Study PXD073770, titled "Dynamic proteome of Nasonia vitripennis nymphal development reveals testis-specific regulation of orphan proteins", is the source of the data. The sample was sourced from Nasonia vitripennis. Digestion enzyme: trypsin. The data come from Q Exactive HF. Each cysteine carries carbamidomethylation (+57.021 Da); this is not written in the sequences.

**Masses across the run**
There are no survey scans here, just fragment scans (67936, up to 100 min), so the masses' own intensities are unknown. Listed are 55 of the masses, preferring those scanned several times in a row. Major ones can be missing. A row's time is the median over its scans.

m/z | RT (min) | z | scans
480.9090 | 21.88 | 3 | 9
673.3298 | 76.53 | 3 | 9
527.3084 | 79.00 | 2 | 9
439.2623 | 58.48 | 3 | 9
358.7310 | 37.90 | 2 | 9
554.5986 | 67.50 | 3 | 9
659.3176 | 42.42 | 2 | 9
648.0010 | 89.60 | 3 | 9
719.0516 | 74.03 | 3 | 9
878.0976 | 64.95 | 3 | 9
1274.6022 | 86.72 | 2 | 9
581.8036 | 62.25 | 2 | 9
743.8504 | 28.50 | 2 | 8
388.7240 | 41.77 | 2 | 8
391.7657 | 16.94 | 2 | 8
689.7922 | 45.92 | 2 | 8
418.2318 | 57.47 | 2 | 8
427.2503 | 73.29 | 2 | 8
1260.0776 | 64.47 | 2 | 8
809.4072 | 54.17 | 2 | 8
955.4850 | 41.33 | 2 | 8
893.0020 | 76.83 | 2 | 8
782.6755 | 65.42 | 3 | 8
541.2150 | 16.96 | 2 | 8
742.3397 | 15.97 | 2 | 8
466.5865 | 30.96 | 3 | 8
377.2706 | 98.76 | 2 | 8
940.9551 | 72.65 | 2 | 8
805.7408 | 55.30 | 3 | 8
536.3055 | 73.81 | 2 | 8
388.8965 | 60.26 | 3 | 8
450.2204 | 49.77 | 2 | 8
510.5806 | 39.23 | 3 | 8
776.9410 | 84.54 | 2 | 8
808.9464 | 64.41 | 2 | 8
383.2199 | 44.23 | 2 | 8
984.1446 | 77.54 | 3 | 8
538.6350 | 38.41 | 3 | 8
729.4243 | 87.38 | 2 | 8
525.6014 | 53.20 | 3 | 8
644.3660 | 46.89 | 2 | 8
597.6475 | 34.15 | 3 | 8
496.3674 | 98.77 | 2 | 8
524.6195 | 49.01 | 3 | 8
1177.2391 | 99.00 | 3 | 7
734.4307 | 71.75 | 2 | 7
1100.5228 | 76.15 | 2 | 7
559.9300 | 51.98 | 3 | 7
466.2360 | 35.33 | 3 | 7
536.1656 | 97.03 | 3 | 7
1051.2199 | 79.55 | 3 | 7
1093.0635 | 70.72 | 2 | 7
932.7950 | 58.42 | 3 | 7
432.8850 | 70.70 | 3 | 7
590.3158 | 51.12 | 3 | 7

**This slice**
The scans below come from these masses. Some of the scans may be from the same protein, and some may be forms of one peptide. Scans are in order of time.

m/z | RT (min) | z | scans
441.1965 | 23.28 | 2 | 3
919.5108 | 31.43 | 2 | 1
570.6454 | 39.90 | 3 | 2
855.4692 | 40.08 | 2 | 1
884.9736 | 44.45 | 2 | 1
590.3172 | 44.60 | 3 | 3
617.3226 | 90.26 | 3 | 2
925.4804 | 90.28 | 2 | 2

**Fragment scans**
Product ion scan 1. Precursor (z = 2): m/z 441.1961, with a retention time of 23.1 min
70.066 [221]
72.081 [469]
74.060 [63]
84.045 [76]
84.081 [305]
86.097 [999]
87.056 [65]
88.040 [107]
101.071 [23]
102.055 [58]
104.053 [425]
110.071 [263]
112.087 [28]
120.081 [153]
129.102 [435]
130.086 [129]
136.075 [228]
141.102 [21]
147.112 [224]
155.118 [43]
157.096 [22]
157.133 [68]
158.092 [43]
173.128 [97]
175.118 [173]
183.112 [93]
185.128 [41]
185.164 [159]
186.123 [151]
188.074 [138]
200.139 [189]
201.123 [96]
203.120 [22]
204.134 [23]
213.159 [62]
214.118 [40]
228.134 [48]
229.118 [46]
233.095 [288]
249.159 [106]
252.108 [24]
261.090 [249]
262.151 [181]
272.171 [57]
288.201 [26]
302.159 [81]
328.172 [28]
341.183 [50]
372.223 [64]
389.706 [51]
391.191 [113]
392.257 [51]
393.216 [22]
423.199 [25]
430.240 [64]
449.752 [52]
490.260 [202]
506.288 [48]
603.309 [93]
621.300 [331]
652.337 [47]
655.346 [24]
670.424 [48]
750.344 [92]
Proposed sequence: MEMVESR [0.99]
Source protein: 2-oxoglutarate dehydrogenase complex component E1 (A0A7M7QUE5)
Peak annotations: 175.118: y1, 262.151: y2, 391.191: y3, 490.260: y4, 621.300: y5, 750.344: y6, 261.090: b2, 158.092: y1-NH3, 233.095: a2, 72.081: imm. V, 84.045: imm. E-H2O, 102.055: imm. E, 104.053: imm. M, 112.087: imm. R-NH3

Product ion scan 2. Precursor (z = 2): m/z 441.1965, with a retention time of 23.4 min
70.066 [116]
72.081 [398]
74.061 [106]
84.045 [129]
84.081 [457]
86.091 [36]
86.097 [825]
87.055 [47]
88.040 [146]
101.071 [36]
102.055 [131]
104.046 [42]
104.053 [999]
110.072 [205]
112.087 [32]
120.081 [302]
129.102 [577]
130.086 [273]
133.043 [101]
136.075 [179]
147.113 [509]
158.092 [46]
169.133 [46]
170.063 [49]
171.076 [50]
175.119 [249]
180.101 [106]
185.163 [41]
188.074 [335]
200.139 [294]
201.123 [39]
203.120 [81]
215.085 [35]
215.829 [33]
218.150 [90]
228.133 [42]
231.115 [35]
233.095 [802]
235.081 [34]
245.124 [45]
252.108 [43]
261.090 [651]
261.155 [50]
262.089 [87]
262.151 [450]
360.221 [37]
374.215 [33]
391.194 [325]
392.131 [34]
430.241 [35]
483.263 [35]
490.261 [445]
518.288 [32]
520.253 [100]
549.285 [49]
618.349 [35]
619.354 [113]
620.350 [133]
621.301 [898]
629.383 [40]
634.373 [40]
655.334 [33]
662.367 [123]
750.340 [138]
Same precursor as scan 1 and at about the same time. Shared peaks include that scan's b2, y1, y2, y3, y4, y5 and y6.
Proposed sequence: MEMVESR [0.99]
Source protein: 2-oxoglutarate dehydrogenase complex component E1 (A0A7M7QUE5)
Peak annotations: 175.119: y1, 262.151: y2, 391.194: y3, 490.261: y4, 621.301: y5, 750.340: y6, 261.090: b2, 392.131: b3, 158.092: y1-NH3, 245.124: y2-NH3, 233.095: a2, 203.120: int. MV-CO, 231.115: int. MV, 72.081: imm. V, 84.045: imm. E-H2O, 102.055: imm. E, 104.053: imm. M, 112.087: imm. R-NH3

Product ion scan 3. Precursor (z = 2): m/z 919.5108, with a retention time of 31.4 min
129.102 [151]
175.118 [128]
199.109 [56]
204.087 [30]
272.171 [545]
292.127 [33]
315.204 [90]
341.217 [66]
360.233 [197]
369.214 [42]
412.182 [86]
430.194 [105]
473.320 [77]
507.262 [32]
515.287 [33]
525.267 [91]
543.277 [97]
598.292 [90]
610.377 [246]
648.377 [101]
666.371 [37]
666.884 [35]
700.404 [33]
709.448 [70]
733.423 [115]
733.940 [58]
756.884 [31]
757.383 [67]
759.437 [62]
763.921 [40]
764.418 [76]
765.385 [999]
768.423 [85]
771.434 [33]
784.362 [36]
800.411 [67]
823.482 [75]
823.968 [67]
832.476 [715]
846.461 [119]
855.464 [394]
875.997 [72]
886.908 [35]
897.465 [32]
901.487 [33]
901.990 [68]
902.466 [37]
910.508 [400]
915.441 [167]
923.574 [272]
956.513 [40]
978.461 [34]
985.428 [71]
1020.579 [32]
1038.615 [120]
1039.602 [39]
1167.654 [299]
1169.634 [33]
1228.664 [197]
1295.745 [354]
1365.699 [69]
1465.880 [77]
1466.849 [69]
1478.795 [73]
Proposed sequence: SSPTGIKEDTLVHIGRK [0.99]
Source protein: 2-oxoglutarate dehydrogenase complex component E1 (A0A7M7QUE5)
Peak annotations: 360.233: y3, 473.320: y4, 610.377: y5, 709.448: y6, 923.574: y8, 1038.615: y9, 1167.654: y10, 1295.745: y11, 648.377: y11 2+, 733.423: y13 2+, 832.476: y15 2+, 875.997: y16 2+, 430.194: b5, 543.277: b6, 800.411: b8, 915.441: b9, 1228.664: b12, 1365.699: b13, 1478.795: b14, 846.461: b16 2+, 129.102: y1-H2O, 1020.579: y9-H2O, 823.482: y15-H2O 2+, 823.968: y15-NH3 2+, 412.182: b5-H2O, 525.267: b6-H2O, 910.508: parent-H2O 2+, 199.109: int. PT, 369.214: int. PTGI

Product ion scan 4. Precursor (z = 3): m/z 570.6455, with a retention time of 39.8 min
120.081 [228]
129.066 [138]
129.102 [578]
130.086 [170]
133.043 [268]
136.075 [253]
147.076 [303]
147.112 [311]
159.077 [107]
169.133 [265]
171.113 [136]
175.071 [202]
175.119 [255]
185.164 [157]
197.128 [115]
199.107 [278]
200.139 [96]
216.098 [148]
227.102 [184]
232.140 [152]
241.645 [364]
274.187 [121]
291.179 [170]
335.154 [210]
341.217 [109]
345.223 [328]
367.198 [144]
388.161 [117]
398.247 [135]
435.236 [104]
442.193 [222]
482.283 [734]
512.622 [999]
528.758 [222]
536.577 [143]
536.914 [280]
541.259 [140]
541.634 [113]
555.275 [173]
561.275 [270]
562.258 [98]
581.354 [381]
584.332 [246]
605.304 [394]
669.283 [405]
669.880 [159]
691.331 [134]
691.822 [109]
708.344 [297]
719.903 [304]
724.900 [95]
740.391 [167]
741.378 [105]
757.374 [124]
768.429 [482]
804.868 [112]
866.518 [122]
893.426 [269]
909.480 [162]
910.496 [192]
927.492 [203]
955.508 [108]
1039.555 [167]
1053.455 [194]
Compared with scan 3, the neutral mass is about 128.09 Da lighter. Moved by the same mass: scan 3's y3 to 232.140 (y2 here), y4 to 345.223 (y3 here), y5 to 482.283 (y4 here), y6 to 581.354 (y5 here), y10 to 1039.555 (y9 here).
Proposed sequence: SSPTGIKEDTLVHIGR [0.99]
Source protein: 2-oxoglutarate dehydrogenase complex component E1 (A0A7M7QUE5)
Peak annotations: 175.119: y1, 232.140: y2, 345.223: y3, 482.283: y4, 241.645: y4 2+, 581.354: y5, 291.179: y5 2+, 398.247: y7 2+, 1039.555: y9, 584.332: y10 2+, 719.903: y13 2+, 768.429: y14 2+, 512.622: y14 3+, 541.634: y15 3+, 175.071: b2, 147.076: a2
Further peaks fit a co-eluting peptide: VPETNICGQFGHGYK, 3+, precursor 569.60. Ions: 147.112: y1, 197.128: b2, 367.198: y3, 541.259: b5, 561.275: y5, 708.344: y6, 893.426: y8, 1053.455: y9

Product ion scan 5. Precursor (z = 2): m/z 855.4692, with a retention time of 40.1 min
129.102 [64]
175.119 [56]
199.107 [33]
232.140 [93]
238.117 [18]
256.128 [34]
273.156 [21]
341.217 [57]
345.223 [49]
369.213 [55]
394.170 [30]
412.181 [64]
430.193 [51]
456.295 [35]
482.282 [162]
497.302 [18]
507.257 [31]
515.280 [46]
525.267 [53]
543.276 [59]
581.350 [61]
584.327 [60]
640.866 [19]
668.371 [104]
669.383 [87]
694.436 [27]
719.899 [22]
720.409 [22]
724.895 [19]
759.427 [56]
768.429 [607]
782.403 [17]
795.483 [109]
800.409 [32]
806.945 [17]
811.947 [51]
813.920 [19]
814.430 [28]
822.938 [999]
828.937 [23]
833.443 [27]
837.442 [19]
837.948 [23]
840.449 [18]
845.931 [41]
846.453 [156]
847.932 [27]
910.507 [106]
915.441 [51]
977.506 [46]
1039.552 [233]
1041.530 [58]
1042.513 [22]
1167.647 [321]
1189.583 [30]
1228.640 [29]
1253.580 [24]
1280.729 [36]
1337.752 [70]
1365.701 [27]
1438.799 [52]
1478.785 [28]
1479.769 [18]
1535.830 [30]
The same neutral mass as scan 4, at another charge and at about the same time. The peaks in common include scan 4's y2, y3, y4, y5, y9, y10 2+, y13 2+ and y14 2+.
Proposed sequence: SSPTGIKEDTLVHIGR [0.90]
Source protein: 2-oxoglutarate dehydrogenase complex component E1 (A0A7M7QUE5)
Peak annotations: 175.119: y1, 232.140: y2, 345.223: y3, 482.282: y4, 581.350: y5, 694.436: y6, 795.483: y7, 910.507: y8, 1039.552: y9, 1167.647: y10, 584.327: y10 2+, 1280.729: y11, 640.866: y11 2+, 1337.752: y12, 669.383: y12 2+, 1438.799: y13, 719.899: y13 2+, 768.429: y14 2+, 811.947: y15 2+, 430.193: b5, 543.276: b6, 800.409: b8, 915.441: b9, 1228.640: b12, 1365.701: b13, 1478.785: b14, 759.427: y14-H2O 2+, 412.181: b5-H2O, 525.267: b6-H2O, 782.403: b8-H2O, 515.280: a6, 846.453: parent-H2O 2+, 199.107: int. PT, 238.117: int. PTG-H2O, 256.128: int. PTG, 369.213: int. PTGI

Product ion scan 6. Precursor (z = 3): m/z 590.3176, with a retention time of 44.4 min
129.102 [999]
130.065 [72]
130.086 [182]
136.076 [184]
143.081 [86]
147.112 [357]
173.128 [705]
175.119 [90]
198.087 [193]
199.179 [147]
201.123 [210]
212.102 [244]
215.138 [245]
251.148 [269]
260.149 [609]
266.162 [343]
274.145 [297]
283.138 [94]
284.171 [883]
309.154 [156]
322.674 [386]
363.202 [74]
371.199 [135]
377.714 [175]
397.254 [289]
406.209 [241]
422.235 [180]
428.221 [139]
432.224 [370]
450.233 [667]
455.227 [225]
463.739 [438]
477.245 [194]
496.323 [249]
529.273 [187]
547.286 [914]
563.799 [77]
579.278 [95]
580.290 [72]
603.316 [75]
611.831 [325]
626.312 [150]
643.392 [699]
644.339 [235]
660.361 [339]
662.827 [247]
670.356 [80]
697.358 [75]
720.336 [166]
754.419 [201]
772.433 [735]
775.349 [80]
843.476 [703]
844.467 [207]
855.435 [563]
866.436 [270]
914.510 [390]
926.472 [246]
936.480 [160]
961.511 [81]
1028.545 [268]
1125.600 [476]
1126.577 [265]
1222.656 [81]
Proposed sequence: KFSSPPPNAAEFVIHK [0.99]
Source protein: 2-oxoglutarate dehydrogenase complex component E1 (A0A7M7QUE5)
Peak annotations: 147.112: y1, 284.171: y2, 397.254: y3, 496.323: y4, 643.392: y5, 772.433: y6, 843.476: y7, 422.235: y7 2+, 914.510: y8, 1028.545: y9, 1125.600: y10, 1222.656: y11, 611.831: y11 2+, 660.361: y12 2+, 363.202: b3, 450.233: b4, 547.286: b5, 274.145: b5 2+, 644.339: b6, 322.674: b6 2+, 371.199: b7 2+, 855.435: b8, 428.221: b8 2+, 926.472: b9, 463.739: b9 2+, 129.102: y1-H2O, 130.086: y1-NH3, 266.162: y2-H2O, 754.419: y6-H2O, 377.714: y6-H2O 2+, 603.316: y11-NH3 2+, 432.224: b4-H2O, 529.273: b5-H2O, 455.227: b9-NH3 2+, 143.081: int. AA, 212.102: int. PN, 251.148: int. IH, 283.138: int. PNA, 309.154: int. PPN, 406.209: int. PPPN, 477.245: int. PPPNA

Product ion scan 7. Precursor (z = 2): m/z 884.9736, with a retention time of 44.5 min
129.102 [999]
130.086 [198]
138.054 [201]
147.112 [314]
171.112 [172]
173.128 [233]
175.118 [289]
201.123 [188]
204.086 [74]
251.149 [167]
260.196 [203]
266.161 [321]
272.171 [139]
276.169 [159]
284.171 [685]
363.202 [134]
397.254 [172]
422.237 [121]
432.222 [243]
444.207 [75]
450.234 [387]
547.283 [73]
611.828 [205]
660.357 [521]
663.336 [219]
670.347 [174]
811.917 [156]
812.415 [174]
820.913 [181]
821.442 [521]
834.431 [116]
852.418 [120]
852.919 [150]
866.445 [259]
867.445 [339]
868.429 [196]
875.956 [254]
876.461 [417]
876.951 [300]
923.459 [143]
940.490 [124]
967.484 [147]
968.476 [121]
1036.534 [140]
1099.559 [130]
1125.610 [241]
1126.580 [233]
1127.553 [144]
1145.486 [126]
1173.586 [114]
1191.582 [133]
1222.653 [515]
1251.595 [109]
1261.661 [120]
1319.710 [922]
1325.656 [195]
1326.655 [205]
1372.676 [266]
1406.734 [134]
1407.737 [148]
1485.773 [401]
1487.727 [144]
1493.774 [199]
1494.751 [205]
Same neutral mass as scan 6, in a different charge state and at about the same time. Shared peaks include that scan's b5, y1, y2, y3, y10, y11, y11 2+ and y12 2+.
Proposed sequence: KFSSPPPNAAEFVIHK [0.99]
Source protein: 2-oxoglutarate dehydrogenase complex component E1 (A0A7M7QUE5)
Peak annotations: 147.112: y1, 284.171: y2, 397.254: y3, 1125.610: y10, 1222.653: y11, 611.828: y11 2+, 1319.710: y12, 660.357: y12 2+, 1406.734: y13, 1493.774: y14, 820.913: y15 2+, 276.169: b2, 363.202: b3, 450.234: b4, 547.283: b5, 1372.676: b13, 1485.773: b14, 811.917: b15 2+, 129.102: y1-H2O, 130.086: y1-NH3, 266.161: y2-H2O, 812.415: y15-NH3 2+, 432.222: b4-H2O, 422.237: a4, 875.956: parent-H2O 2+, 876.461: parent-NH3 2+, 251.149: int. IH, 1407.737: y13 isotope

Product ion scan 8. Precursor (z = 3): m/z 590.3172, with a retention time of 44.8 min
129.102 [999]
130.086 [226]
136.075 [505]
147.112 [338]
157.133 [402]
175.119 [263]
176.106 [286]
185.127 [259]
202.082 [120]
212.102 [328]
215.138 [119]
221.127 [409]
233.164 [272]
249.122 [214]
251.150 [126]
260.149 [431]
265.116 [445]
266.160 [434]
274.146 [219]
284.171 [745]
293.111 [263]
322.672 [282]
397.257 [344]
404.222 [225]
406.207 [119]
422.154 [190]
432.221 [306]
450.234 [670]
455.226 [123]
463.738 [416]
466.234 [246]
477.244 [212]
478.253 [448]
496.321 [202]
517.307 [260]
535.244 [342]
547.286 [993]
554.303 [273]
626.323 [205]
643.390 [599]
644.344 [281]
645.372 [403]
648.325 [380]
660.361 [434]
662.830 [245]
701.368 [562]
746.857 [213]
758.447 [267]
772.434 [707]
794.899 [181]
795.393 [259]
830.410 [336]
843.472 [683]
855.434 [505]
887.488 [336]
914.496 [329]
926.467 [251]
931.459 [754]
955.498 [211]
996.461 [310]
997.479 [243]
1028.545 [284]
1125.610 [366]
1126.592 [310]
Same precursor as scan 6 and at about the same time. The peaks in common include scan 6's y4, y5, y6, y7, y8, y9, y10 and y12 2+.
Proposed sequence: KFSSPPPNAAEFVIHK [0.99]
Source protein: 2-oxoglutarate dehydrogenase complex component E1 (A0A7M7QUE5)
Peak annotations: 147.112: y1, 284.171: y2, 397.257: y3, 496.321: y4, 643.390: y5, 772.434: y6, 843.472: y7, 914.496: y8, 1028.545: y9, 1125.610: y10, 660.361: y12 2+, 450.234: b4, 547.286: b5, 274.146: b5 2+, 644.344: b6, 322.672: b6 2+, 855.434: b8, 926.467: b9, 463.738: b9 2+, 129.102: y1-H2O, 130.086: y1-NH3, 266.160: y2-H2O, 554.303: y10-H2O 2+, 432.221: b4-H2O, 626.323: b6-H2O, 455.226: b9-NH3 2+, 212.102: int. PN, 251.150: int. IH, 406.207: int. PPPN, 477.244: int. PPPNA
Further peaks fit a co-eluting peptide: YEELQITAGR, 2+, precursor 590.30. Ions: 175.119: y1, 293.111: b2, 404.222: y4, 422.154: b3, 517.307: y5, 758.447: y7, 887.488: y8

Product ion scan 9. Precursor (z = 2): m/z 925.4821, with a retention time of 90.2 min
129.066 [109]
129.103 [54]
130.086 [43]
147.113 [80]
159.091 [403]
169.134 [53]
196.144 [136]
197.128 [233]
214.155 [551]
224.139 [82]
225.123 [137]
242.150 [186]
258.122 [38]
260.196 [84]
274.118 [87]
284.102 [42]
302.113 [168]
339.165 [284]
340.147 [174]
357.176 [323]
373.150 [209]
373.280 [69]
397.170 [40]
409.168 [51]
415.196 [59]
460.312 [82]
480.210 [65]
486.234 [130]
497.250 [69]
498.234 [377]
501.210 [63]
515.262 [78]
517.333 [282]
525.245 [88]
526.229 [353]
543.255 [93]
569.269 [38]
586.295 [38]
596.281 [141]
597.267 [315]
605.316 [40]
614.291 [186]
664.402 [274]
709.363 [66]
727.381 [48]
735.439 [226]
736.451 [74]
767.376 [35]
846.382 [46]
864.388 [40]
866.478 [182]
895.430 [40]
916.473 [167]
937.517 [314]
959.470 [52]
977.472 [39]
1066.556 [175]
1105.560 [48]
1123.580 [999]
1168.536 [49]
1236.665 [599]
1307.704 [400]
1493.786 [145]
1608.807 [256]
Proposed sequence: QIDWALGEAMAFGSLLK [0.99]
Source protein: 2-oxoglutarate dehydrogenase complex component E1 (A0A7M7QUE5)
Peak annotations: 147.113: y1, 260.196: y2, 373.280: y3, 460.312: y4, 517.333: y5, 664.402: y6, 735.439: y7, 866.478: y8, 937.517: y9, 1066.556: y10, 1123.580: y11, 1236.665: y12, 1307.704: y13, 1493.786: y14, 1608.807: y15, 242.150: b2, 357.176: b3, 543.255: b4, 614.291: b5, 727.381: b6, 129.103: y1-H2O, 130.086: y1-NH3, 1105.560: y11-H2O, 224.139: b2-H2O, 225.123: b2-NH3, 339.165: b3-H2O, 340.147: b3-NH3, 525.245: b4-H2O, 526.229: b4-NH3, 596.281: b5-H2O, 597.267: b5-NH3, 709.363: b6-H2O, 767.376: b7-NH3, 895.430: b8-H2O, 1168.536: b11-H2O, 214.155: a2, 515.262: a4, 586.295: a5, 916.473: parent-H2O 2+, 258.122: int. WA, 274.118: int. DW-CO, 302.113: int. DW, 373.150: int. DWA, 415.196: int. IDW, 486.234: int. IDWA, 159.091: imm. W

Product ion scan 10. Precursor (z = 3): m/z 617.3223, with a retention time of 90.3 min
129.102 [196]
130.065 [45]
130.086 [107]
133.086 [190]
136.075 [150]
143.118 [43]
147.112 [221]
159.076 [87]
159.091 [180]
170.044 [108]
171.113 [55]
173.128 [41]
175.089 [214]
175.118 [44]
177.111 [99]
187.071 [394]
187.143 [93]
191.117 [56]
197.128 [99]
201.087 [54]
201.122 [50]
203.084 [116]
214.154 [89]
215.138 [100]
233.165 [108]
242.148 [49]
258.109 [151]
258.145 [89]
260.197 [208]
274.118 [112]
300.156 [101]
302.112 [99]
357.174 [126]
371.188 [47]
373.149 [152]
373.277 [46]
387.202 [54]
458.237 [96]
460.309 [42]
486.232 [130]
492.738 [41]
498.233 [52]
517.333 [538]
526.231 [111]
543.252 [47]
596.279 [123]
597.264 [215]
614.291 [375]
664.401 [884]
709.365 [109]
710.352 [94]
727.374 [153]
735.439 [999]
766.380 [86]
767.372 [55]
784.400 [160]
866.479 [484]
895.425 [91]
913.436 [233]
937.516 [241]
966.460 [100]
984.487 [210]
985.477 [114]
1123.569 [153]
Same neutral mass as scan 9, at another charge and at about the same time. Recurring here: scan 9's y3, y4, y5, y6, y7, y8, y9 and y11.
Proposed sequence: QIDWALGEAMAFGSLLK [0.99]
Source protein: 2-oxoglutarate dehydrogenase complex component E1 (A0A7M7QUE5)
Peak annotations: 147.112: y1, 260.197: y2, 373.277: y3, 187.143: y3 2+, 460.309: y4, 517.333: y5, 664.401: y6, 735.439: y7, 866.479: y8, 937.516: y9, 1123.569: y11, 242.148: b2, 357.174: b3, 543.252: b4, 614.291: b5, 727.374: b6, 784.400: b7, 913.436: b8, 984.487: b9, 129.102: y1-H2O, 130.086: y1-NH3, 526.231: b4-NH3, 596.279: b5-H2O, 597.264: b5-NH3, 709.365: b6-H2O, 710.352: b6-NH3, 766.380: b7-H2O, 767.372: b7-NH3, 895.425: b8-H2O, 966.460: b9-H2O, 214.154: a2, 143.118: int. LG-CO, 159.076: int. GE-CO, 171.113: int. LG, 173.128: int. SL-CO, 175.089: int. AM-CO, 187.071: int. GE, 201.087: int. EA, 201.122: int. SL, 203.084: int. AM, 258.109: int. GEA, 258.145: int. GSL, 274.118: int. DW-CO, 300.156: int. LGE, 302.112: int. DW, 371.188: int. ALGE, 373.149: int. DWA, 486.232: int. IDWA, 159.091: imm. W

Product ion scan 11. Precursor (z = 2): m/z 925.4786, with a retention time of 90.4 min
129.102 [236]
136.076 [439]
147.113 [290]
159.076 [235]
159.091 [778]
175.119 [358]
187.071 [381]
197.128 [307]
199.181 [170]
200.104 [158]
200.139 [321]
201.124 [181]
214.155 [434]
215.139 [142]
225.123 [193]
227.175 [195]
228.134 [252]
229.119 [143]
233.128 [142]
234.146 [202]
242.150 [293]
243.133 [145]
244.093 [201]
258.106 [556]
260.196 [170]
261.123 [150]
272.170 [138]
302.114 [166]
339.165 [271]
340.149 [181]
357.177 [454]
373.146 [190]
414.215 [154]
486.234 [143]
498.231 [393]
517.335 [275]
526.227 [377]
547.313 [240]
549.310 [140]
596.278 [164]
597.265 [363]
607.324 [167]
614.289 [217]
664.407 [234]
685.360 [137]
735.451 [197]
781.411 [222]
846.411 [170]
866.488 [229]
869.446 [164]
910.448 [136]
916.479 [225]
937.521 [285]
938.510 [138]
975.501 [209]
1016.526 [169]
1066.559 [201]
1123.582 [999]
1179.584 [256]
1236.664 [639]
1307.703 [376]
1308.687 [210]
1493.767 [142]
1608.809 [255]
Same neutral mass as scan 10, in a different charge state and at about the same time. Recurring here: scan 10's b5, y1, y2, y5, y6, y8, y9 and y11.
Proposed sequence: QIDWALGEAMAFGSLLK [0.99]
Source protein: 2-oxoglutarate dehydrogenase complex component E1 (A0A7M7QUE5)
Peak annotations: 147.113: y1, 260.196: y2, 517.335: y5, 664.407: y6, 866.488: y8, 937.521: y9, 1066.559: y10, 1123.582: y11, 1236.664: y12, 1307.703: y13, 1608.809: y15, 242.150: b2, 357.177: b3, 614.289: b5, 129.102: y1-H2O, 225.123: b2-NH3, 339.165: b3-H2O, 340.149: b3-NH3, 526.227: b4-NH3, 596.278: b5-H2O, 597.265: b5-NH3, 214.155: a2, 916.479: parent-H2O 2+, 159.076: int. GE-CO, 187.071: int. GE, 199.181: int. LL-CO, 201.124: int. SL, 227.175: int. LL, 229.119: int. ID, 258.106: int. GEA, 302.114: int. DW, 486.234: int. IDWA, 159.091: imm. W

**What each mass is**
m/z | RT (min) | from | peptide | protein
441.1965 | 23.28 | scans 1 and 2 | MEMVESR | 2-oxoglutarate dehydrogenase complex component E1 (A0A7M7QUE5)
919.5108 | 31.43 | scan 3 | SSPTGIKEDTLVHIGRK | 2-oxoglutarate dehydrogenase complex component E1 (A0A7M7QUE5)
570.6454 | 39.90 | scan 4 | SSPTGIKEDTLVHIGR | 2-oxoglutarate dehydrogenase complex component E1 (A0A7M7QUE5)
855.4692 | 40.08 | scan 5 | SSPTGIKEDTLVHIGR | 2-oxoglutarate dehydrogenase complex component E1 (A0A7M7QUE5)
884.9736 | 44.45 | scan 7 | KFSSPPPNAAEFVIHK | 2-oxoglutarate dehydrogenase complex component E1 (A0A7M7QUE5)
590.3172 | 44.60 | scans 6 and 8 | KFSSPPPNAAEFVIHK | 2-oxoglutarate dehydrogenase complex component E1 (A0A7M7QUE5)
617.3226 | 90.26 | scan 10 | QIDWALGEAMAFGSLLK | 2-oxoglutarate dehydrogenase complex component E1 (A0A7M7QUE5)
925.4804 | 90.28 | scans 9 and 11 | QIDWALGEAMAFGSLLK | 2-oxoglutarate dehydrogenase complex component E1 (A0A7M7QUE5)

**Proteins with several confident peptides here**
- Scans 1, 2, 3, 4, 5, 6, 7, 8, 9, 10 and 11: 5 peptides of 2-oxoglutarate dehydrogenase complex component E1 (A0A7M7QUE5). These scans cover residues 614-645 and 655-678 of its 1027 residues.